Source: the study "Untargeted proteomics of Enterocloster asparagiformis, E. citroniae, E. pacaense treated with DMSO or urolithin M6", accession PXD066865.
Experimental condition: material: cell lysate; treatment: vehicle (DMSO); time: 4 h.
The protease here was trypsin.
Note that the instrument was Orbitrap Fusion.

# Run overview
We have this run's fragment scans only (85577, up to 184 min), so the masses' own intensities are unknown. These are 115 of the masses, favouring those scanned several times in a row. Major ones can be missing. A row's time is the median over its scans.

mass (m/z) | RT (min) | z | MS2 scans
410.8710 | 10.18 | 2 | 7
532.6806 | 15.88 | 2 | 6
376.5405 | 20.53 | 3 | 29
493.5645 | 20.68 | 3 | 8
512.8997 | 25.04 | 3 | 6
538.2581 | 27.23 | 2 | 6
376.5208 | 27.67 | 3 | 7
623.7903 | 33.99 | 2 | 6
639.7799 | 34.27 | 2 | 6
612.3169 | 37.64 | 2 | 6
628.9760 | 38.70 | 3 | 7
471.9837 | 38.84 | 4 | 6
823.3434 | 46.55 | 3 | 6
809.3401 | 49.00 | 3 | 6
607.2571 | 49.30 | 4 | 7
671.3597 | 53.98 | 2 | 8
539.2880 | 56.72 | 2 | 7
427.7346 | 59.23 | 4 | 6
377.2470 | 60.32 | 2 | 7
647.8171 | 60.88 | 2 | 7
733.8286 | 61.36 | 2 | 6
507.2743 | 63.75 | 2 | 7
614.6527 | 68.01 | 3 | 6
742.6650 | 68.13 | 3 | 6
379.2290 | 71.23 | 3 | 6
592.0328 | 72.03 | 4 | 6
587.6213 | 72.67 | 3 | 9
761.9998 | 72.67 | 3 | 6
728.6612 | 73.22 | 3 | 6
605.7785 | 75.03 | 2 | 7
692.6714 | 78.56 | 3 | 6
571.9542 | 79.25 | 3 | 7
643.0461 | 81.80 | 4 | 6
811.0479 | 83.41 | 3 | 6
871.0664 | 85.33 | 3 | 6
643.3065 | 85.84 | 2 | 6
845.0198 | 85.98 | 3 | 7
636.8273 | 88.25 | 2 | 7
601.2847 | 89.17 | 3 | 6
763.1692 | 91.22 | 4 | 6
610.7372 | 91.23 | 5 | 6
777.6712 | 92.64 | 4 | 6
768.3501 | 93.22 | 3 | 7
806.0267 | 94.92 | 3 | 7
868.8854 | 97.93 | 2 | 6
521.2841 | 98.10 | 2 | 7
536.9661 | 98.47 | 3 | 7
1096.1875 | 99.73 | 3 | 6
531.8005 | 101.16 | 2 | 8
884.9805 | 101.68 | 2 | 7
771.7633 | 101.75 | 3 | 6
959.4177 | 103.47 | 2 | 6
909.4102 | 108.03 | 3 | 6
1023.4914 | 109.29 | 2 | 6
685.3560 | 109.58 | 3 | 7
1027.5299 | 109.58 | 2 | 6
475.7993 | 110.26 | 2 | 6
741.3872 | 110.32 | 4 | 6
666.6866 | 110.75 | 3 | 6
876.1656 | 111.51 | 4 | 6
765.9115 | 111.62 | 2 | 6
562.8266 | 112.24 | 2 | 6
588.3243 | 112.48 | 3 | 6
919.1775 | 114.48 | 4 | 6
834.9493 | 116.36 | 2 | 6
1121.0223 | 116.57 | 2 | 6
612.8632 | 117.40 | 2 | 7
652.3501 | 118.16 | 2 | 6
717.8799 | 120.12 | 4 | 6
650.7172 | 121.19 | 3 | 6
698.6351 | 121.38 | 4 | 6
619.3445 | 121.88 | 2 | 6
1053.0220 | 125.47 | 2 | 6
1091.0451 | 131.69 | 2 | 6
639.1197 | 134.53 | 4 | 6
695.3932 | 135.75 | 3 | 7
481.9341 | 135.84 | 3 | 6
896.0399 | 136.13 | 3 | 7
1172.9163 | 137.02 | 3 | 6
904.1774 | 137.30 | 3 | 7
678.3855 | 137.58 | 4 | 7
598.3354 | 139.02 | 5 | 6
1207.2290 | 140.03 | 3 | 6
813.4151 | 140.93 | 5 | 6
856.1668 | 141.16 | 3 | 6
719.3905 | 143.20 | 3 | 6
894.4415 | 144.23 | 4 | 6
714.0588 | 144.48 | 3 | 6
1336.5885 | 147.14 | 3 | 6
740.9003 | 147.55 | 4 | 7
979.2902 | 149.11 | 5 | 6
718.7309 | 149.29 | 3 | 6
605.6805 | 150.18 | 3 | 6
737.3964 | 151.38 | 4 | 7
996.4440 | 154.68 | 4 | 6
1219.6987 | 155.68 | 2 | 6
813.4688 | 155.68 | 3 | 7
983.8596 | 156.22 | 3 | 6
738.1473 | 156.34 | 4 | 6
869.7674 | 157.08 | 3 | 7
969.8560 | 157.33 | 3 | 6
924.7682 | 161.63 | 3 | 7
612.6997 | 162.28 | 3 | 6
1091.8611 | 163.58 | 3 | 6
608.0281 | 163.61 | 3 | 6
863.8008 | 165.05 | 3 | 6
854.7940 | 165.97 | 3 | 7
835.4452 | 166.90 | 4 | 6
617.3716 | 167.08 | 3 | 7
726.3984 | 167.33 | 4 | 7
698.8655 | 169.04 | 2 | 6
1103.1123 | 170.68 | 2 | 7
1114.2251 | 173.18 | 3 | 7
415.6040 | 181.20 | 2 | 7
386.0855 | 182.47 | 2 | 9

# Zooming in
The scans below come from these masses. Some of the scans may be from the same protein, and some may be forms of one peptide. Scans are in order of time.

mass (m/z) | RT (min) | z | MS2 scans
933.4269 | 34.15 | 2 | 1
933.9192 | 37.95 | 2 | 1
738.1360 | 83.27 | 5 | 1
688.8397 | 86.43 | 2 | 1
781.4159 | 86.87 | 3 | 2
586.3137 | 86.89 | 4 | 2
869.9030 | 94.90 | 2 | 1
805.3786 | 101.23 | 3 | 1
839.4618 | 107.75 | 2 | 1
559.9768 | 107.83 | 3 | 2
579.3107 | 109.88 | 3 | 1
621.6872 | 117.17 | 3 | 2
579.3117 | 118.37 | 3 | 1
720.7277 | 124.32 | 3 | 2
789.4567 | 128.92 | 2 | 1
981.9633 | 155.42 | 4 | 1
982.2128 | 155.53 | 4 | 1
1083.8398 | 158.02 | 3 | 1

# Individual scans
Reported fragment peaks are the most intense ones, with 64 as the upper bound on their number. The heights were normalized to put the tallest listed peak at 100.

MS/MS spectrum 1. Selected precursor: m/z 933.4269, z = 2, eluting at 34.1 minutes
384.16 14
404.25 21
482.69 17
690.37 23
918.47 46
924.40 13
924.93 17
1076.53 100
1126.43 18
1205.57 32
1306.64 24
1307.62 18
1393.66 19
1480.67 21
Peaks accounted for: y13 = 1076.53 | y11 = 918.47 | y14 = 1205.57 | y15 = 1306.64 | y8 = 690.37 | y4 = 404.25 | y17 = 1480.67 | y16 = 1393.66
Rank 1: AEGGASSTEGTGGNGGTATGVK (confidence 0.90)
From: Cohesin domain protein (CLOSTASPAR_03189, C0D1Q0, [Clostridium] asparagiforme)

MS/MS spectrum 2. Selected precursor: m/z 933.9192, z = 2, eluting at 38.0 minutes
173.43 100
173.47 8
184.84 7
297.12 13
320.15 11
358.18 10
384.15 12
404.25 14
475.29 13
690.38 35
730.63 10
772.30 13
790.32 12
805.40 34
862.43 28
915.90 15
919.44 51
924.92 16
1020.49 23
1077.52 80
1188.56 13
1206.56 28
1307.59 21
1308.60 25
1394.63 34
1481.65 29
Relative to scan 1, this peptide measures about 0.98 Da heavier. The peaks in common include that scan's y4 and y8. Moved by the same mass: scan 1's y11 to 919.44, y13 to 1077.52, y14 to 1206.56, y16 to 1394.63, y17 to 1481.65.
Peaks accounted for: y13 = 1077.52 | y11 = 919.44 | y8 = 690.38 | y9 = 805.40 | y16 = 1394.63 | y17 = 1481.65 | y10 = 862.43 | y14 = 1206.56 | y15 M+1 = 1308.60 | y12 = 1020.49 | y15 = 1307.59 | precursor-H2O 2+ = 924.92 | y4 = 404.25 | y14-H2O = 1188.56 | b9-H2O = 772.30 | y5 = 475.29 | b4-H2O = 297.12 | b9 = 790.32
Rank 1: AEGGASSTEGTGGN(+0.98)GGTATGVK (confidence 0.98)
From: Cohesin domain protein (CLOSTASPAR_03189, C0D1Q0, [Clostridium] asparagiforme)

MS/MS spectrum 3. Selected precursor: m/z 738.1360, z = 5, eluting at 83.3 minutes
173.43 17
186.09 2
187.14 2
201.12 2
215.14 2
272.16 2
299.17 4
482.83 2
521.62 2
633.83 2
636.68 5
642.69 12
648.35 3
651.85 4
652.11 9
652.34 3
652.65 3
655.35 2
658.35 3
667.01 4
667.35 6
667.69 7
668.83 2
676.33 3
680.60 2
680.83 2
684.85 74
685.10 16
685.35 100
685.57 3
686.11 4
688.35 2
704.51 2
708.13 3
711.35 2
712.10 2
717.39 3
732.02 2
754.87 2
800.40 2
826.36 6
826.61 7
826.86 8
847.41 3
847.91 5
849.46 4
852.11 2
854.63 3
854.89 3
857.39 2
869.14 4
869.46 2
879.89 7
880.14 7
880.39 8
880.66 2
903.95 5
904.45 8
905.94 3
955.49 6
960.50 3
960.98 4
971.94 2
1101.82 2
Peaks accounted for: none
Rank 1: no peptide assigned

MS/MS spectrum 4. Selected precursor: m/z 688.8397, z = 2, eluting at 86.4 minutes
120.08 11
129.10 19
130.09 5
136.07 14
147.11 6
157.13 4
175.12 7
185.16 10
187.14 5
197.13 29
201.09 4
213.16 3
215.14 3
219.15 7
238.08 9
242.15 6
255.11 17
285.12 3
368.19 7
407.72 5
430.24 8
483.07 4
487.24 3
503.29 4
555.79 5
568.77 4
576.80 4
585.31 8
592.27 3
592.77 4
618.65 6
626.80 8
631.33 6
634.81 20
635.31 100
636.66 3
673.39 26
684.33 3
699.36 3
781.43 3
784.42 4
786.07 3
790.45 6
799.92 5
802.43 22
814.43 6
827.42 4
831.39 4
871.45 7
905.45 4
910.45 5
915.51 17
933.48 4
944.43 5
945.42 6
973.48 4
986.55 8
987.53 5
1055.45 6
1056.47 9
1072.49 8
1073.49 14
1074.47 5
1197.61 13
Peaks accounted for: none
Rank 1: unassigned

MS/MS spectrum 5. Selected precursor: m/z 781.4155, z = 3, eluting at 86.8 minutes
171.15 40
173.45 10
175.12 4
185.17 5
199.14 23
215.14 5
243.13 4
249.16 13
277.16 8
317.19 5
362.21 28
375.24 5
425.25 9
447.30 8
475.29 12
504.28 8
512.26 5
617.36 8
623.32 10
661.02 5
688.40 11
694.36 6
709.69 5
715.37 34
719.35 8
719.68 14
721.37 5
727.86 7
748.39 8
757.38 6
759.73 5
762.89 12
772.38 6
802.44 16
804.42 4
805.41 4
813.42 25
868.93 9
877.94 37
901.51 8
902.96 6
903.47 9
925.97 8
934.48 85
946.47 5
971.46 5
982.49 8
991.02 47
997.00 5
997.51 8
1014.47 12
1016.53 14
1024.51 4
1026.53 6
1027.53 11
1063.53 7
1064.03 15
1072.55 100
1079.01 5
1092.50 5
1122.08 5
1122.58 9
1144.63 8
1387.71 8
Peaks accounted for: y18 2+ = 1072.55 | y16 2+ = 934.48 | y17 2+ = 991.02 | a2 = 171.15 | y15 2+ = 877.94 | y18 3+ = 715.37 | b3 = 362.21 | y14 2+ = 813.42 | b2 = 199.14 | y7 = 802.44 | y18-NH3 2+ = 1064.03 | y9 = 1016.53 | int. YI-CO = 249.16 | y13 2+ = 762.89 | b4 = 475.29 | y6 = 688.40 | y15-H2O 2+ = 868.93 | y19 2+ M+1 = 1122.58 | y5 = 617.36 | y19 3+ = 748.39 | y12 = 1387.71 | int. YI = 277.16 | y8 = 901.51 | y16-NH3 2+ = 925.97 | y4 = 504.28 | a4 = 447.30 | y10 = 1144.63 | y12 2+ = 694.36 | b18-NH3 2+ = 1026.53 | y3 = 375.24 | y19 2+ = 1122.08 | b12 2+ = 721.37 | y17 3+ = 661.02 | int. IE-CO = 215.14 | y14-H2O 2+ = 804.42 | int. IE = 243.13 | y1 = 175.12
Rank 1: VVYIIETHNEKDVNALETVR (confidence 0.99)
From: PucR family transcriptional regulator (CLOSTASPAR_02610, C0D029, [Clostridium] asparagiforme)

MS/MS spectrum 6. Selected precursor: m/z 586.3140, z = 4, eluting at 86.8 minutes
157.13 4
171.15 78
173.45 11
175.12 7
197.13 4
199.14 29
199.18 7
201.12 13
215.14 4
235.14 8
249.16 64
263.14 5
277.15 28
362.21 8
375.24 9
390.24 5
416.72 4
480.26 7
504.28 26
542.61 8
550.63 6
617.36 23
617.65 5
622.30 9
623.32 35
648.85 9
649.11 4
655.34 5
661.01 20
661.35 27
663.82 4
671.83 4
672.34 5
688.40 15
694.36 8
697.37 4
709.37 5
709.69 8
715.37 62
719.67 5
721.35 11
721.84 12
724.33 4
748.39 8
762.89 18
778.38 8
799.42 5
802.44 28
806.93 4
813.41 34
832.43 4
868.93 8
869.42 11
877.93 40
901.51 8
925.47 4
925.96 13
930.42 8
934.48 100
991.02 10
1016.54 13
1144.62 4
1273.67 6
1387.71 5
Same neutral mass as scan 5, at another charge and at about the same time. Recurring here: scan 5's y13 2+, y14 2+, y15 2+, y16 2+, y17 2+, y17 3+, y18 3+ and y19 3+.
Peaks accounted for: y16 2+ = 934.48 | a2 = 171.15 | int. YI-CO = 249.16 | y18 3+ = 715.37 | y15 2+ = 877.93 | y16 3+ = 623.32 | y14 2+ = 813.41 | b2 = 199.14 | y7 = 802.44 | int. YI = 277.15 | y17 3+ M+1 = 661.35 | y4 = 504.28 | y5 = 617.36 | y17 3+ = 661.01 | y13 2+ = 762.89 | y6 = 688.40 | y16-NH3 2+ = 925.96 | y9 = 1016.54 | int. TV = 201.12 | y15-NH3 2+ = 869.42 | y17 2+ = 991.02 | y3 = 375.24 | y15-H2O 2+ = 868.93 | int. VY-CO = 235.14 | y19 3+ = 748.39 | y12 2+ = 694.36 | y14 3+ = 542.61 | y8 = 901.51 | b3 = 362.21 | y1 = 175.12 | y11 = 1273.67 | int. YII = 390.24 | int. VY = 263.14 | y12 = 1387.71 | b11-NH3 2+ = 655.34 | y16-H2O 2+ = 925.47
Rank 1: VVYIIETHNEKDVNALETVR (confidence 0.99)
From: PucR family transcriptional regulator (CLOSTASPAR_02610, C0D029, [Clostridium] asparagiforme)

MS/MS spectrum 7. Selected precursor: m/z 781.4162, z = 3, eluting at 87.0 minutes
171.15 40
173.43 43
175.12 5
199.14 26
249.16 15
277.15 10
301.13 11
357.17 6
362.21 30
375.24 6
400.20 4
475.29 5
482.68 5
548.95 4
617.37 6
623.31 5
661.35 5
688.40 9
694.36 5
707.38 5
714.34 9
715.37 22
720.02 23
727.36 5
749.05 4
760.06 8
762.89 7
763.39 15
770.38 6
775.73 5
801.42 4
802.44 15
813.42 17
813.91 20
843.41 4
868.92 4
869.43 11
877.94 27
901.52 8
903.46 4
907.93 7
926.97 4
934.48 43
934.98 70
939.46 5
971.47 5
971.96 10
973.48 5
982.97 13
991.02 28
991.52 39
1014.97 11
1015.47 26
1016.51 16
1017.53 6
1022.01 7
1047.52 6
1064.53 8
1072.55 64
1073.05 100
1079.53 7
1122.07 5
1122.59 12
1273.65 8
The same neutral mass as scan 6, in a different charge state and at about the same time. Recurring here: that scan's y11, y12 2+, y13 2+, y14 2+, y15 2+, y16 2+, y17 2+ and y18 3+.
Peaks accounted for: y18 2+ M+1 = 1073.05 | y16 2+ M+1 = 934.98 | y18 2+ = 1072.55 | y16 2+ = 934.48 | a2 = 171.15 | y17 2+ M+1 = 991.52 | b3 = 362.21 | y17 2+ = 991.02 | y15 2+ = 877.94 | b2 = 199.14 | y18 3+ = 715.37 | y14 2+ M+1 = 813.91 | y14 2+ = 813.42 | y7 = 802.44 | y15-NH3 2+ = 869.43 | y6 = 688.40 | y8 = 901.52 | y11 = 1273.65 | y13 2+ = 762.89 | y3 = 375.24 | y5 = 617.37 | y1 = 175.12 | b4 = 475.29 | y19 2+ = 1122.07 | y12 2+ = 694.36 | precursor-NH3 3+ = 775.73 | y15-H2O 2+ = 868.92
Rank 1: VVYIIETHNEKDVNALETVR (confidence 0.99)
From: PucR family transcriptional regulator (CLOSTASPAR_02610, C0D029, [Clostridium] asparagiforme)

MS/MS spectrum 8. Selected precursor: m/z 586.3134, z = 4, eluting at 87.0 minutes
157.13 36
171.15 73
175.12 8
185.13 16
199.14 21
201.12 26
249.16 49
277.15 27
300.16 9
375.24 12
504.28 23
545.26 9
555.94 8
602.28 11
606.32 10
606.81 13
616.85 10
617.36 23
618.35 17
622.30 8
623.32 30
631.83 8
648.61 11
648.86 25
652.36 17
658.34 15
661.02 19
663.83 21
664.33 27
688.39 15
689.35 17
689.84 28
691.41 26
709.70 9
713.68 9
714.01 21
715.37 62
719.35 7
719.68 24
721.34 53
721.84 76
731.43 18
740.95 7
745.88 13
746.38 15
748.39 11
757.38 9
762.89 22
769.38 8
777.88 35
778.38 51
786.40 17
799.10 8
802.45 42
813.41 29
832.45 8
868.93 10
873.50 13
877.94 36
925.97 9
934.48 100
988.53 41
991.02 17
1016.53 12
The same neutral mass as scan 5, at another charge and at about the same time. The peaks in common include scan 5's y13 2+, y14 2+, y15 2+, y16 2+, y17 2+, y17 3+, y18 3+ and y19 3+.
Peaks accounted for: y16 2+ = 934.48 | a2 = 171.15 | y18 3+ = 715.37 | y7 = 802.45 | y15 2+ = 877.94 | y16 3+ = 623.32 | y14 2+ = 813.41 | y5 = 617.36 | y4 = 504.28 | y13 2+ = 762.89 | b2 = 199.14 | y17 3+ = 661.02 | y17 2+ = 991.02 | y6 = 688.39 | y9 = 1016.53 | y3 = 375.24 | y19 3+ = 748.39 | y15-H2O 2+ = 868.93 | y16-NH3 2+ = 925.97 | y1 = 175.12
Rank 1: VVYIIETHNEKDVNALETVR (confidence 0.99)
From: PucR family transcriptional regulator (CLOSTASPAR_02610, C0D029, [Clostridium] asparagiforme)
Probable second peptide in the scan: ALDAALTQIEK, charge 2, m/z 586.83; its peaks: b2 = 185.13 | b3 = 300.16 | y5 = 618.35 | y6 = 731.43 | y8 = 873.50 | y9 = 988.53

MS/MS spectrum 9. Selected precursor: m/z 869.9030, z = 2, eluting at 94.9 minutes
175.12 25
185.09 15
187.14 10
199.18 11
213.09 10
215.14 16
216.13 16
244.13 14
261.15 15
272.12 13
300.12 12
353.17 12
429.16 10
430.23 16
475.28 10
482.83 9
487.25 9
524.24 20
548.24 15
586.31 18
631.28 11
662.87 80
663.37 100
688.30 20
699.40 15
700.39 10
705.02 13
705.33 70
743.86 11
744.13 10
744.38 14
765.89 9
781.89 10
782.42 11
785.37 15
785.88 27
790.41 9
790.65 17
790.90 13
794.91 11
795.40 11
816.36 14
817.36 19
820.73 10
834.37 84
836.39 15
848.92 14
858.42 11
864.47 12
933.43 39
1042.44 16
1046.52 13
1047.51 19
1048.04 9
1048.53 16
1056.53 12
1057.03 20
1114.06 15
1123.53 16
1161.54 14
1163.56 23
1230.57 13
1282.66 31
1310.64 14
Peaks accounted for: y2 = 261.15 | b2 = 185.09 | y11 = 1310.64 | y2-NH3 = 244.13 | a3 = 272.12 | b3 = 300.12 | y4 = 475.28 | b4 = 429.16
Rank 1: SPDEFDEETLTTINK (confidence 0.90)
From: PucR family transcriptional regulator (CLOSTASPAR_02610, C0D029, [Clostridium] asparagiforme)

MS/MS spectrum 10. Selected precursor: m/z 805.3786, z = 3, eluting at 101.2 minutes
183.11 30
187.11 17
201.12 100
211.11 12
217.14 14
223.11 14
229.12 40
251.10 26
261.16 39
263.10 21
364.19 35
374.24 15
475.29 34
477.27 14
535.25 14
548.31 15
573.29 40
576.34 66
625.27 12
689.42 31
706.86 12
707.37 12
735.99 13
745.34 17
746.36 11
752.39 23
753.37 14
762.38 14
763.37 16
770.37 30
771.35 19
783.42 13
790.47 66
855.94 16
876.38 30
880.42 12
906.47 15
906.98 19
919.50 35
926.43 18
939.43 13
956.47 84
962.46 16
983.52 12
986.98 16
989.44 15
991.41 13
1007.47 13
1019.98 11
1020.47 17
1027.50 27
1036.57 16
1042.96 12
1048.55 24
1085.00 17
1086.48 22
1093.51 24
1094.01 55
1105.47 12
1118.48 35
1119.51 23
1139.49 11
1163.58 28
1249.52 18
Peaks accounted for: a2 = 201.12 | y5 = 576.34 | y7 = 790.47 | y19 2+ M+1 = 1094.01 | b2 = 229.12 | y10-H2O 2+ = 573.29 | y2 = 261.16 | y8 = 919.50 | y4 = 475.29 | y6 = 689.42 | y10 = 1163.58 | y9 = 1048.55 | y19 2+ = 1093.51 | b10-H2O = 1086.48 | int. FD = 263.10 | b7-H2O = 745.34 | y19-NH3 2+ = 1085.00 | y18 2+ M+1 = 1020.47 | y17 2+ = 962.46 | y3 = 374.24 | b2-H2O = 211.11 | y18 2+ = 1019.98
Rank 1: EVFDGKSPDEFDEETLTTINK (confidence 0.99)
From: PucR family transcriptional regulator (CLOSTASPAR_02610, C0D029, [Clostridium] asparagiforme)

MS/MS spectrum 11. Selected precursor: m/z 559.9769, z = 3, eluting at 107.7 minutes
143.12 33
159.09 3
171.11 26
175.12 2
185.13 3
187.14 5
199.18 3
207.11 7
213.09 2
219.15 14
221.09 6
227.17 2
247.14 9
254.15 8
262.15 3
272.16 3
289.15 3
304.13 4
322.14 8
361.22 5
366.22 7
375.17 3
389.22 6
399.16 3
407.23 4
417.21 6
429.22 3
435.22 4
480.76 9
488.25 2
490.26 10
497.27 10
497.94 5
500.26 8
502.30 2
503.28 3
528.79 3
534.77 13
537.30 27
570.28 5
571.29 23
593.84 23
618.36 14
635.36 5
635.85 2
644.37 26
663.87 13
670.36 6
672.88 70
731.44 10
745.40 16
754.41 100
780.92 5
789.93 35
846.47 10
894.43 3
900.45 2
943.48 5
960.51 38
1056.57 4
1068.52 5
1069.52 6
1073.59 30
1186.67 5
Peaks accounted for: y13 2+ = 754.41 | y12 2+ = 672.88 | y8 = 960.51 | y14 2+ = 789.93 | a2 = 143.12 | y9 = 1073.59 | y9 2+ = 537.30 | b2 = 171.11 | y11 2+ = 644.37 | y10 2+ = 593.84 | y13-H2O 2+ = 745.40 | y5 = 618.36 | y12-H2O 2+ = 663.87 | y6 = 731.44 | y4 = 490.26 | y7 = 846.47 | y8 2+ = 480.76 | int. YGT = 322.14 | int. GTI-H2O = 254.15 | y6 2+ = 366.22 | int. YG = 221.09 | y3 = 361.22 | y11-H2O 2+ = 635.36 | y10 = 1186.67 | y14-H2O 2+ = 780.92 | y8-NH3 = 943.48 | int. YGT-H2O = 304.13 | y9-NH3 = 1056.57 | int. YGTI = 435.22 | y2 = 262.15 | int. II-CO = 199.18 | int. GTI = 272.16 | y9-NH3 2+ = 528.79 | y11-NH3 2+ = 635.85 | int. II = 227.17 | y1 = 175.12
Rank 1: VAYGTIINDIKEVSR (confidence 0.99)
From: PucR family transcriptional regulator (CLOSTASPAR_02610, C0D029, [Clostridium] asparagiforme)

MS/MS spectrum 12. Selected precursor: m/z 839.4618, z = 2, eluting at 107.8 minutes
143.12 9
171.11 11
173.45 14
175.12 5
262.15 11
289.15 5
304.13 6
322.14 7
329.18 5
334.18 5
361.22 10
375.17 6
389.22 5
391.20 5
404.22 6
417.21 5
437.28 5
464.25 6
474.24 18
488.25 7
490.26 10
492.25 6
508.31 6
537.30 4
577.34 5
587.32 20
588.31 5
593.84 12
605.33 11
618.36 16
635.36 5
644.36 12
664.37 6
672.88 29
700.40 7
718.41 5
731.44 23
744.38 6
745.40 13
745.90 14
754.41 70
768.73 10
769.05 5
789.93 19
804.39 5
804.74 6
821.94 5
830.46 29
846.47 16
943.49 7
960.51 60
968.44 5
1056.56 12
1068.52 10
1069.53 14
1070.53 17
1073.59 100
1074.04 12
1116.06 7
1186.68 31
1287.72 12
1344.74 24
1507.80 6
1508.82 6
Same neutral mass as scan 11, at another charge and at about the same time. Shared peaks include that scan's y9, y9 2+, y10, y10 2+, y11 2+, y12 2+, y13 2+ and y14 2+.
Peaks accounted for: y9 = 1073.59 | y13 2+ = 754.41 | y8 = 960.51 | y10 = 1186.68 | precursor-H2O 2+ = 830.46 | y12 2+ = 672.88 | y12 = 1344.74 | y6 = 731.44 | b6-H2O = 587.32 | y14 2+ = 789.93 | b5-H2O = 474.24 | y5 = 618.36 | y7 = 846.47 | y13-NH3 2+ = 745.90 | y13-H2O 2+ = 745.40 | y10 2+ = 593.84 | y11 = 1287.72 | y11 2+ = 644.36 | y9-NH3 = 1056.56 | b6 = 605.33 | b2 = 171.11 | y2 = 262.15 | y4 = 490.26 | y3 = 361.22 | a2 = 143.12 | y8-NH3 = 943.49 | int. YGT = 322.14 | b7-H2O = 700.40 | y12-NH3 2+ = 664.37 | b5 = 492.25 | a5 = 464.25 | int. YGT-H2O = 304.13 | y13 = 1507.80 | b7 = 718.41 | y1 = 175.12 | a6 = 577.34 | b3 = 334.18 | b4 = 391.20 | y11-H2O 2+ = 635.36 | y9 2+ = 537.30
Rank 1: VAYGTIINDIKEVSR (confidence 0.99)
From: PucR family transcriptional regulator (CLOSTASPAR_02610, C0D029, [Clostridium] asparagiforme)

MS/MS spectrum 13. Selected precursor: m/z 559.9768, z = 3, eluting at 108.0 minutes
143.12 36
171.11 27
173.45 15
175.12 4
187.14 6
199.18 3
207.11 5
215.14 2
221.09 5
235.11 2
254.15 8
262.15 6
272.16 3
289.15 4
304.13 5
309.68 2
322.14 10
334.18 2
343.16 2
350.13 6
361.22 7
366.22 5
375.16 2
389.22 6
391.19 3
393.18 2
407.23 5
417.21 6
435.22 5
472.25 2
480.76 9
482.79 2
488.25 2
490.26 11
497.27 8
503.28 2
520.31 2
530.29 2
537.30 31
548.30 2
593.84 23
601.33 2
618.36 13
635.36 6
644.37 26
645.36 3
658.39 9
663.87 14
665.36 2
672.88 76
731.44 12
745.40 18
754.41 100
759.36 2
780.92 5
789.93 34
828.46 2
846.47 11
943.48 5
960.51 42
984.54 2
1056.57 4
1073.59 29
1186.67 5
The same precursor as scan 11 and at about the same time. Shared peaks include scan 11's y9, y9 2+, y10, y10 2+, y11 2+, y12 2+, y13 2+ and y14 2+.
Peaks accounted for: y13 2+ = 754.41 | y12 2+ = 672.88 | y8 = 960.51 | a2 = 143.12 | y14 2+ = 789.93 | y9 2+ = 537.30 | y9 = 1073.59 | b2 = 171.11 | y11 2+ = 644.37 | y10 2+ = 593.84 | y13-H2O 2+ = 745.40 | y12-H2O 2+ = 663.87 | y5 = 618.36 | y6 = 731.44 | y7 = 846.47 | y4 = 490.26 | int. YGT = 322.14 | y8 2+ = 480.76 | int. GTI-H2O = 254.15 | y3 = 361.22 | y11-H2O 2+ = 635.36 | int. TI-CO = 187.14 | y2 = 262.15 | y14-H2O 2+ = 780.92 | int. YGT-H2O = 304.13 | y6 2+ = 366.22 | int. AY-CO = 207.11 | int. YG = 221.09 | y8-NH3 = 943.48 | int. YGTI = 435.22 | y10 = 1186.67 | y9-NH3 = 1056.57 | y1 = 175.12 | b4 = 391.19 | int. GTI = 272.16 | int. TI = 215.14 | b3 = 334.18 | int. IND = 343.16 | int. AY = 235.11 | y5 2+ = 309.68 | y13 3+ = 503.28 | y7-H2O = 828.46 | y5-NH3 = 601.33 | y4-H2O = 472.25 | int. AYGT = 393.18
Rank 1: VAYGTIINDIKEVSR (confidence 0.99)
From: PucR family transcriptional regulator (CLOSTASPAR_02610, C0D029, [Clostridium] asparagiforme)

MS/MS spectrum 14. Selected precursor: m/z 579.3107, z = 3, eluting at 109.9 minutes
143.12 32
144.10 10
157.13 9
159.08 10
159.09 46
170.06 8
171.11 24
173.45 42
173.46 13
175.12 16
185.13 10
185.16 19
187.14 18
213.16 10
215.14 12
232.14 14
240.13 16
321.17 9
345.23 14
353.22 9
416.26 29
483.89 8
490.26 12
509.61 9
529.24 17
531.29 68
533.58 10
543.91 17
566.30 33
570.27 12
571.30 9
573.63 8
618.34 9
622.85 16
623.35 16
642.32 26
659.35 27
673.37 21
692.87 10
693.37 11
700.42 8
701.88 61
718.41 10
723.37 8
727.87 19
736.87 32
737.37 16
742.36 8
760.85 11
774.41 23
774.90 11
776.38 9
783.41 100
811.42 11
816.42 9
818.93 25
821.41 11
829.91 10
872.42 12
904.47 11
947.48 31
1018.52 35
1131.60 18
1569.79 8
Relative to scan 12, this peptide measures about 58.00 Da heavier. Recurring here: that scan's b2, b7, y1 and y4. Shifted by that mass, divided by the ion's charge: scan 12's y7 to 904.47, y8 to 1018.52, y9 to 1131.60, y9 2+ to 566.30, y10 2+ to 622.85.
Peaks accounted for: y13 2+ = 783.41 | y12 2+ = 701.88 | y8 = 1018.52 | y9 2+ = 566.30 | a2 = 143.12 | b9 = 947.48 | y14 2+ = 818.93 | b2 = 171.11 | y13-H2O 2+ = 774.41 | y11 2+ = 673.37 | int. TI-CO = 187.14 | y9 = 1131.60 | y1 = 175.12 | y10 2+ M+1 = 623.35 | y10 2+ = 622.85 | int. TI = 215.14 | y4 = 490.26 | y12-NH3 2+ = 693.37 | y7 = 904.47 | y13-NH3 2+ = 774.90 | y12-H2O 2+ = 692.87 | int. GT = 159.08 | b7 = 718.41 | precursor-NH3 3+ = 573.63
Rank 1: VAYGTIINDIK(+58.01)EVSR (confidence 0.75)
From: PucR family transcriptional regulator (CLOSTASPAR_02610, C0D029, [Clostridium] asparagiforme), if the peptide is right

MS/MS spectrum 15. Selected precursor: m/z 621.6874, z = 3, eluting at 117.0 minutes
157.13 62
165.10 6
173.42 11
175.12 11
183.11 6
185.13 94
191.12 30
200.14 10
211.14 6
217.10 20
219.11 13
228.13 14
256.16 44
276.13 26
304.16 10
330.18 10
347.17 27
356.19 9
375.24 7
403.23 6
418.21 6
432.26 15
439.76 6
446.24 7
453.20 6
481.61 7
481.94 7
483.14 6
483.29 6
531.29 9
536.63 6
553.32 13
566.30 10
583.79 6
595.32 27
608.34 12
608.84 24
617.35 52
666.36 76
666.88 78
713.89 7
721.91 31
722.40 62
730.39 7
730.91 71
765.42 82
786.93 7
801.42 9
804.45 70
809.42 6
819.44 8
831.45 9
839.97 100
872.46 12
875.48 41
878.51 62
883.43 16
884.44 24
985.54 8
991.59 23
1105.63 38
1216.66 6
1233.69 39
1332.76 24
Peaks accounted for: y14 2+ = 839.97 | b2 = 185.13 | y6 = 765.42 | y11 2+ = 666.88 | y5 = 666.36 | y12 2+ = 730.91 | y13 2+ = 804.45 | y12-NH3 2+ = 722.40 | y7 = 878.51 | a2 = 157.13 | y10 2+ = 617.35 | b3 = 256.16 | y15 2+ = 875.48 | y10 = 1233.69 | y9 = 1105.63 | y12-H2O 2+ = 721.91 | int. AF-CO = 191.12 | y4 = 595.32 | int. AFQ = 347.17 | int. FQ = 276.13 | y11 = 1332.76 | y10-NH3 2+ = 608.84 | y8 = 991.59 | y3 = 432.26 | int. QV = 228.13 | y9 2+ = 553.32 | int. AF = 219.11 | y10-H2O 2+ = 608.34 | b8 = 872.46 | y1 = 175.12 | int. QV-CO = 200.14 | y2 = 304.16 | y14-NH3 2+ = 831.45 | b5 = 531.29 | int. QVQ = 356.19 | b9 = 985.54 | int. AFQV = 446.24 | a4 = 375.24 | int. AAFQ = 418.21 | y10-NH3 = 1216.66 | y13 3+ = 536.63 | b4 = 403.23 | y7 2+ = 439.76
Rank 1: LAAFQVQNLLVAYKER (confidence 0.99)
From: PucR family transcriptional regulator (CLOSTASPAR_02610, C0D029, [Clostridium] asparagiforme)

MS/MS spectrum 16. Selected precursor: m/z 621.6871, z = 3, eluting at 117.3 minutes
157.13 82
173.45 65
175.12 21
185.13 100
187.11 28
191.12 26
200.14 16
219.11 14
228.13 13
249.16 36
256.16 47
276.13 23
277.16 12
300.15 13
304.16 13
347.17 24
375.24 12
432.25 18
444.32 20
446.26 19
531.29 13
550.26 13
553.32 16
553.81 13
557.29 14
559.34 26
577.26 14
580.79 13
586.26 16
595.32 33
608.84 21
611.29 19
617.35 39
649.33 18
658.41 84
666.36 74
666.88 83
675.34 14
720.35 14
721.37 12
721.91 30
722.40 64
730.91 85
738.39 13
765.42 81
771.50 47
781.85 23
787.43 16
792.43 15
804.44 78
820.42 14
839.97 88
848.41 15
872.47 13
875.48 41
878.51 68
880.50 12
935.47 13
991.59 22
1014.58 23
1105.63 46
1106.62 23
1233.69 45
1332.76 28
Same precursor as scan 15 and at about the same time. Recurring here: that scan's y10, y10 2+, y11, y11 2+, y12 2+, y13 2+, y14 2+ and y15 2+.
Peaks accounted for: b2 = 185.13 | y14 2+ = 839.97 | y12 2+ = 730.91 | y11 2+ = 666.88 | a2 = 157.13 | y6 = 765.42 | y13 2+ = 804.44 | y5 = 666.36 | y7 = 878.51 | y12-NH3 2+ = 722.40 | b3 = 256.16 | y9 = 1105.63 | y10 = 1233.69 | y15 2+ = 875.48 | y10 2+ = 617.35 | y4 = 595.32 | y12-H2O 2+ = 721.91 | y11 = 1332.76 | int. AF-CO = 191.12 | int. AFQ = 347.17 | int. FQ = 276.13 | y8 = 991.59 | y10-NH3 2+ = 608.84 | y1 = 175.12 | y3 = 432.25 | y5-NH3 = 649.33 | int. QV-CO = 200.14 | y9 2+ = 553.32 | int. AF = 219.11 | y2 = 304.16 | b8 = 872.47 | int. QV = 228.13 | b5 = 531.29
Rank 1: LAAFQVQNLLVAYKER (confidence 0.99)
From: PucR family transcriptional regulator (CLOSTASPAR_02610, C0D029, [Clostridium] asparagiforme)

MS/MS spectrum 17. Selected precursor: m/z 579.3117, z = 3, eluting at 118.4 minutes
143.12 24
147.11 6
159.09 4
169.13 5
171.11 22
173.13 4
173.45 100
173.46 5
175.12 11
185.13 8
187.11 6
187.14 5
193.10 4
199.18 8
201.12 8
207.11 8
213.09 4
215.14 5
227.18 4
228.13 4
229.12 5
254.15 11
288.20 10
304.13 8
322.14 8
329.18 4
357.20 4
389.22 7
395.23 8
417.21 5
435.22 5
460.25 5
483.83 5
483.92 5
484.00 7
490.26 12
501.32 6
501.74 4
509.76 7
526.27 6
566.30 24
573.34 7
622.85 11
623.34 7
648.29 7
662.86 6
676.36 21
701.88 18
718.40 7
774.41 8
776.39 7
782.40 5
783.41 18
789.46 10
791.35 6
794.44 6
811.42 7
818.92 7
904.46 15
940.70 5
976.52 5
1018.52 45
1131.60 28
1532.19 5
Against scan 12, the neutral mass is about 58.00 Da heavier. The peaks in common include that scan's b2, y1 and y4. Shifted by that mass, divided by the ion's charge: scan 12's y5 to 676.36, y7 to 904.46, y8 to 1018.52, y9 to 1131.60, y9 2+ to 566.30.
Peaks accounted for: y8 = 1018.52 | y9 = 1131.60 | a2 = 143.12 | y9 2+ = 566.30 | b2 = 171.11 | y5 = 676.36 | y12 2+ = 701.88 | y13 2+ = 783.41 | y7 = 904.46 | y4 = 490.26 | y10 2+ = 622.85 | y1 = 175.12 | int. YGT-H2O = 304.13 | y13-H2O 2+ = 774.41 | int. YGT = 322.14 | int. DI-CO = 201.12 | y6 2+ = 395.23 | y8 2+ = 509.76 | y14 2+ = 818.92 | int. VS = 187.11 | int. TI = 215.14 | int. DI = 229.12 | int. TI-CO = 187.14 | int. IN = 228.13
Rank 1: VAYGTIINDIK(+58.01)EVSR (confidence 0.75)
From: PucR family transcriptional regulator (CLOSTASPAR_02610, C0D029, [Clostridium] asparagiforme), if the peptide is right

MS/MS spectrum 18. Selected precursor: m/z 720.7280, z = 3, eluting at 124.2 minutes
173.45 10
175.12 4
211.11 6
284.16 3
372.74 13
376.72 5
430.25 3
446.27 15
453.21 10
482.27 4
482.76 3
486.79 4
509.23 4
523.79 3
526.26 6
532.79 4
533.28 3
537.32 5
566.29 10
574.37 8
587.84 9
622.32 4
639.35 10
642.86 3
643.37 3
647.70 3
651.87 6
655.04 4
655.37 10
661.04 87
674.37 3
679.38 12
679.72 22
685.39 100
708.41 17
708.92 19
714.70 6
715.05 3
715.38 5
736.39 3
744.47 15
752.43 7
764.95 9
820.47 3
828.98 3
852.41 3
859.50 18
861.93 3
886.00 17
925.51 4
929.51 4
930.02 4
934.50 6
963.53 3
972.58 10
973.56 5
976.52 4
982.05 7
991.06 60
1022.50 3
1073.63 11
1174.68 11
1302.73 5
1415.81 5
Peaks accounted for: y13 2+ M+1 = 708.92 | y8 = 859.50 | y13 2+ = 708.41 | y16 2+ = 886.00 | y4 = 446.27 | y7 = 744.47 | y7 2+ = 372.74 | y11 = 1174.68 | y10 = 1073.63 | y9 = 972.58 | y11 2+ = 587.84 | y14 2+ = 764.95 | y5 = 574.37 | b17-NH3 2+ = 934.50 | y12 2+ = 651.87 | y13 = 1415.81 | y12 = 1302.73 | precursor-NH3 3+ M+1 = 715.38 | y10 2+ = 537.32 | y17 2+ = 929.51 | y1 = 175.12 | y9 2+ = 486.79 | y12-NH3 2+ = 643.37 | y12-H2O 2+ = 642.86 | y8 2+ = 430.25 | y15 2+ = 828.98 | y15-NH3 2+ = 820.47 | precursor-NH3 3+ = 715.05
Rank 1: (+42.01)-M(+15.99)ISNQILQTTLDGLKGITR (confidence 0.99)
From: PucR family transcriptional regulator (CLOSTASPAR_02610, C0D029, [Clostridium] asparagiforme)

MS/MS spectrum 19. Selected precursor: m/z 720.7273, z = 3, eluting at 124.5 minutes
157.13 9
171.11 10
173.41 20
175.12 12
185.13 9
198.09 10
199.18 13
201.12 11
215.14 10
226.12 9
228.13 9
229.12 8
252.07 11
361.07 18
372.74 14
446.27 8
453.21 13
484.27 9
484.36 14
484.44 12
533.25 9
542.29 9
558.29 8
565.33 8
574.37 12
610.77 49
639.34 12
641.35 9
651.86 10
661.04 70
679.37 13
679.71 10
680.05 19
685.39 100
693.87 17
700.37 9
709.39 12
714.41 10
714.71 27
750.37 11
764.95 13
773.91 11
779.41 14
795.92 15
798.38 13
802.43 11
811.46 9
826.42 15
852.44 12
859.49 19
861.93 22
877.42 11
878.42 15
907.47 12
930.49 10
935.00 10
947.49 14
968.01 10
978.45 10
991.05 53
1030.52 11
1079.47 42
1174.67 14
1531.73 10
The same precursor as scan 18 and at about the same time. Shared peaks include scan 18's y1, y4, y5, y7 2+, y8, y11, y12 2+ and y14 2+.
Peaks accounted for: y8 = 859.49 | y11 = 1174.67 | y7 2+ = 372.74 | y14 2+ = 764.95 | y5 = 574.37 | y1 = 175.12 | y12 2+ = 651.86 | y4 = 446.27
Rank 1: (+42.01)-M(+15.99)ISNQILQTTLDGLKGITR (confidence 0.90)
From: PucR family transcriptional regulator (CLOSTASPAR_02610, C0D029, [Clostridium] asparagiforme)

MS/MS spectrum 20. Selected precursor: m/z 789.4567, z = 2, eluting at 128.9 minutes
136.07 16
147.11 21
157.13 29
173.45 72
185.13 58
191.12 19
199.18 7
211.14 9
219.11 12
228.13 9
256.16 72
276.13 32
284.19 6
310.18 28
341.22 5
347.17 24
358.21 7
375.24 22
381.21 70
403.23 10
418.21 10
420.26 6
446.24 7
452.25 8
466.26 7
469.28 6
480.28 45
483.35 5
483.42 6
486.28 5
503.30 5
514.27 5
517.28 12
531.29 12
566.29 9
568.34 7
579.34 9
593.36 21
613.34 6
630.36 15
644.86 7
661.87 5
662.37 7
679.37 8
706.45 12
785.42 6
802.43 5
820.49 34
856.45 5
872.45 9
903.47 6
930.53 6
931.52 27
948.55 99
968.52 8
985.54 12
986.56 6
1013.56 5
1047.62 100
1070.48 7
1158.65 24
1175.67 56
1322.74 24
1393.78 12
Against scan 16, this peptide measures about 285.14 Da lighter. Shared peaks include scan 16's b2, b3 and b5. Moved by the same mass: scan 16's y3 to 147.11 (y1 here), y4 to 310.18 (y2 here), y5 to 381.21 (y3 here), y6 to 480.28 (y4 here), y7 to 593.36 (y5 here).
Peaks accounted for: y9 = 1047.62 | y8 = 948.55 | b3 = 256.16 | y3 = 381.21 | b2 = 185.13 | y10 = 1175.67 | y4 = 480.28 | y7 = 820.49 | int. FQ = 276.13 | a2 = 157.13 | y2 = 310.18 | y8-NH3 = 931.52 | y11 = 1322.74 | int. AFQ = 347.17 | y10-NH3 = 1158.65 | a4 = 375.24 | y1 = 147.11 | y5 = 593.36 | int. AF-CO = 191.12 | immonium Y = 136.07 | b6 = 630.36 | b5 = 531.29 | int. AF = 219.11 | y12 = 1393.78 | b9 = 985.54 | y6 = 706.45 | b4 = 403.23 | int. AAFQ = 418.21 | int. QV = 228.13 | b9-NH3 = 968.52 | int. AFQV = 446.24 | y8-NH3 2+ = 466.26 | y11 2+ M+1 = 662.37 | int. QNLL = 469.28 | int. LVA = 284.19 | y11 2+ = 661.87 | int. NLL = 341.22
Rank 1: LAAFQVQNLLVAYK (confidence 0.99)
From: PucR family transcriptional regulator (CLOSTASPAR_02610, C0D029, [Clostridium] asparagiforme)

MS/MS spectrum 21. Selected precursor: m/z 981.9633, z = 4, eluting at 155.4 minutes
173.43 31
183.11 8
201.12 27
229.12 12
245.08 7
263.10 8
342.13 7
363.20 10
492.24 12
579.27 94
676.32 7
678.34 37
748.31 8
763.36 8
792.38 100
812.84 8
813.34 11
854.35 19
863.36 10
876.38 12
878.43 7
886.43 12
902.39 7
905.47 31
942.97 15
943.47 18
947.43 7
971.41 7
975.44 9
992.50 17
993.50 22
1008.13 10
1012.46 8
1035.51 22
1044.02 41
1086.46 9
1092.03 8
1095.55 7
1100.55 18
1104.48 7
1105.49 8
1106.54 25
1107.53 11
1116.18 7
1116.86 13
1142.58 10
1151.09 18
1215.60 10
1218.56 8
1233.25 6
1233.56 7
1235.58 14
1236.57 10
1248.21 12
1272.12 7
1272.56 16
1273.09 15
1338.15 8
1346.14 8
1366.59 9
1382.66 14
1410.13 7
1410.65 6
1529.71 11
Peaks accounted for: y7 = 792.38 | y5 = 579.27 | y18 2+ = 1044.02 | y6 = 678.34 | y8 = 905.47 | a2 = 201.12 | y10 = 1106.54 | y18-NH3 2+ = 1035.51 | y17 2+ = 993.50 | b15-H2O 2+ = 854.35 | y16 2+ M+1 = 943.47 | y19 2+ = 1100.55 | y20 2+ = 1151.09 | y9 = 992.50 | y16 2+ = 942.97 | y11 = 1235.58 | y12 = 1382.66 | b2 = 229.12 | y4 = 492.24 | y15 2+ = 886.43 | b14 2+ M+1 = 813.34 | y13 = 1529.71 | b15 2+ = 863.36 | y3 = 363.20 | y21 2+ = 1215.60 | y20-NH3 2+ = 1142.58 | b9 = 975.44 | b10-H2O = 1086.46 | b12 = 1366.59 | b13 2+ = 748.31 | b7 = 763.36 | int. FD = 263.10 | b10 M+1 = 1105.49 | b14 2+ = 812.84 | y11-NH3 = 1218.56 | int. DE = 245.08 | b6 = 676.32 | b29 3+ = 1116.18 | int. PDE = 342.13 | b10 = 1104.48
Rank 1: EVFDGKSPDEFDEETLTTINKFFENSLNVSETSR (confidence 0.99)
From: PucR family transcriptional regulator (CLOSTASPAR_02610, C0D029, [Clostridium] asparagiforme)

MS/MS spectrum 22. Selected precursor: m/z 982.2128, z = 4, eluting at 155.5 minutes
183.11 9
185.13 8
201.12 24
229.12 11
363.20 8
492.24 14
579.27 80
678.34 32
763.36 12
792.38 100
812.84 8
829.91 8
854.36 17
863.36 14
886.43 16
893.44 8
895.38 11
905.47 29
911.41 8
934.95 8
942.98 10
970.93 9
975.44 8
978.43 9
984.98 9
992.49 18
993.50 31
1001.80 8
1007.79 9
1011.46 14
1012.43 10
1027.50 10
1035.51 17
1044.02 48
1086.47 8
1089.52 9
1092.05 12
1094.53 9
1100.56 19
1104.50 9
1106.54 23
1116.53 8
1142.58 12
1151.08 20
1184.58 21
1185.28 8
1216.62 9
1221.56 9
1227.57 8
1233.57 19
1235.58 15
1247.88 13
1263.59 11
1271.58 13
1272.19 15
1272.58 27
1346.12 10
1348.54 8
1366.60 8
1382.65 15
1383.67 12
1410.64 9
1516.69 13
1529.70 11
Peaks accounted for: y7 = 792.38 | y5 = 579.27 | y18 2+ = 1044.02 | y6 = 678.34 | y17 2+ = 993.50 | y8 = 905.47 | a2 = 201.12 | y10 = 1106.54 | y20 2+ = 1151.08 | y19 2+ = 1100.56 | y9 = 992.49 | y18-NH3 2+ = 1035.51 | b15-H2O 2+ = 854.36 | y15 2+ = 886.43 | y12 = 1382.65 | y11 = 1235.58 | b15 2+ = 863.36 | y4 = 492.24 | b7 = 763.36 | y20-NH3 2+ = 1142.58 | y19-NH3 2+ = 1092.05 | y13 = 1529.70 | b22-NH3 2+ = 1263.59 | b2 = 229.12 | y16 2+ = 942.98 | b18-NH3 2+ = 1012.43 | y10-NH3 = 1089.52 | b25 3+ = 978.43 | b10 = 1104.50 | y17-NH3 2+ = 984.98 | b9 = 975.44 | b10-H2O = 1086.47 | y3 = 363.20 | b16-NH3 2+ = 911.41 | b14 2+ = 812.84 | b12 = 1366.60
Rank 1: EVFDGKSPDEFDEETLTTINKFFENSLNVSETSR selected as M+1 (confidence 0.99)
From: PucR family transcriptional regulator (CLOSTASPAR_02610, C0D029, [Clostridium] asparagiforme)

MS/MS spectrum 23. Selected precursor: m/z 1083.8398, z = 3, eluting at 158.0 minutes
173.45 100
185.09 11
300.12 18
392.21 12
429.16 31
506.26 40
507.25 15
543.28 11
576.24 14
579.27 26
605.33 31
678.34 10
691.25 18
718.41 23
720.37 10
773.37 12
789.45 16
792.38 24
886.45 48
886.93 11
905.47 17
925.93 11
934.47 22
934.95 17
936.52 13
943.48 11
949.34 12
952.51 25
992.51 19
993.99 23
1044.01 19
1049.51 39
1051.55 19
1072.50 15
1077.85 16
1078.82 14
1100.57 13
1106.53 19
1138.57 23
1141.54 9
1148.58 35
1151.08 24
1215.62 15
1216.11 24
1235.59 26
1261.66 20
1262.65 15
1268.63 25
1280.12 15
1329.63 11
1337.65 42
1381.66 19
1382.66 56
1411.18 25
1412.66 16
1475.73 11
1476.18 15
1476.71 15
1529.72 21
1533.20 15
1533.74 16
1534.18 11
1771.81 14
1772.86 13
Compared with scan 21, this peptide measures about 675.33 Da lighter. Shared peaks include scan 21's y11, y12, y13, y15 2+, y18 2+, y19 2+, y20 2+ and y21 2+. Shifted by that mass: scan 21's b9 to 300.12 (b3 here), b10 to 429.16 (b4 here), b12 to 691.25 (b6 here).
Peaks accounted for: y12 = 1382.66 | y15 2+ = 886.45 | y23 2+ = 1337.65 | b4 = 429.16 | y5 = 579.27 | y11 = 1235.59 | y24 2+ = 1411.18 | y21 2+ M+1 = 1216.11 | y20 2+ = 1151.08 | y7 = 792.38 | y16-NH3 2+ = 934.47 | y13 = 1529.72 | y18 2+ = 1044.01 | y9 = 992.51 | y10 = 1106.53 | b3 = 300.12 | b6 = 691.25 | y8 = 905.47 | precursor-H2O 3+ = 1077.85 | y26 2+ = 1533.20 | y22 2+ = 1280.12 | b18 2+ = 1072.50 | y21 2+ = 1215.62 | b5 = 576.24 | y19 2+ = 1100.57 | b8 = 949.34 | y25 2+ = 1475.73 | b2 = 185.09 | b16-NH3 2+ = 925.93 | y6 = 678.34
Rank 1: SPDEFDEETLTTINKFFENSLNVSETSR (confidence 0.99)
From: PucR family transcriptional regulator (CLOSTASPAR_02610, C0D029, [Clostridium] asparagiforme)
Probable second peptide in the scan: KADDLTELYVIDYTNLNESDFALVNTSGK, charge 3, m/z 1083.53; its peaks: y4 = 392.21 | y5 = 506.26 | b5 = 543.28 | y6 = 605.33 | y7 = 718.41 | b7 = 773.37 | y8 = 789.45 | y9 = 936.52 | b9 = 1049.51 | y10 = 1051.55 | y11 = 1138.57 | b10 = 1148.58 | b11 = 1261.66 | y13 = 1381.66

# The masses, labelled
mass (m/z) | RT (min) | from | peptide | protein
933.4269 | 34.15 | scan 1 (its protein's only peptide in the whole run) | AEGGASSTEGTGGNGGTATGVK | Cohesin domain protein (C0D1Q0) (rests on one peptide)
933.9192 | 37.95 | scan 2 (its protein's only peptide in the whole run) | AEGGASSTEGTGGN(+0.98)GGTATGVK | Cohesin domain protein (C0D1Q0) (rests on one peptide)
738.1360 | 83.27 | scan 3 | unknown | -
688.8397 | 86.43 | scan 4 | unknown | -
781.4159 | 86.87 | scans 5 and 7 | VVYIIETHNEKDVNALETVR | PucR family transcriptional regulator (C0D029)
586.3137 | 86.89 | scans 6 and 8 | VVYIIETHNEKDVNALETVR | PucR family transcriptional regulator (C0D029)
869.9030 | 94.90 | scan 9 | SPDEFDEETLTTINK | PucR family transcriptional regulator (C0D029)
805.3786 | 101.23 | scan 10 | EVFDGKSPDEFDEETLTTINK | PucR family transcriptional regulator (C0D029)
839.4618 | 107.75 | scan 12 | VAYGTIINDIKEVSR | PucR family transcriptional regulator (C0D029)
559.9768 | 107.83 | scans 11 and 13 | VAYGTIINDIKEVSR | PucR family transcriptional regulator (C0D029)
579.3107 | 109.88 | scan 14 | VAYGTIINDIK(+58.01)EVSR (uncertain) | PucR family transcriptional regulator (C0D029), if the peptide is right
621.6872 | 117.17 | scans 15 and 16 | LAAFQVQNLLVAYKER | PucR family transcriptional regulator (C0D029)
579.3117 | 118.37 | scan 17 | VAYGTIINDIK(+58.01)EVSR (uncertain) | PucR family transcriptional regulator (C0D029), if the peptide is right
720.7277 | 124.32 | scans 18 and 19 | (+42.01)-M(+15.99)ISNQILQTTLDGLKGITR | PucR family transcriptional regulator (C0D029)
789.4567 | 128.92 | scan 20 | LAAFQVQNLLVAYK | PucR family transcriptional regulator (C0D029)
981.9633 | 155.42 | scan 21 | EVFDGKSPDEFDEETLTTINKFFENSLNVSETSR | PucR family transcriptional regulator (C0D029)
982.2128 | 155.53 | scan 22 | EVFDGKSPDEFDEETLTTINKFFENSLNVSETSR selected as M+1 | PucR family transcriptional regulator (C0D029)
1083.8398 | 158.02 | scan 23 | SPDEFDEETLTTINKFFENSLNVSETSR | PucR family transcriptional regulator (C0D029)

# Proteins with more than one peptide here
- Scans 5, 6, 7, 8, 9, 10, 11, 12, 13, 15, 16, 18, 19, 20, 21, 22 and 23: 9 peptides of PucR family transcriptional regulator (CLOSTASPAR_02610, C0D029, [Clostridium] asparagiforme). These scans cover residues 1-19, 92-107, 143-162, 217-231 and 278-311 of its 362 residues. Scans 14 and 17 may belong here too.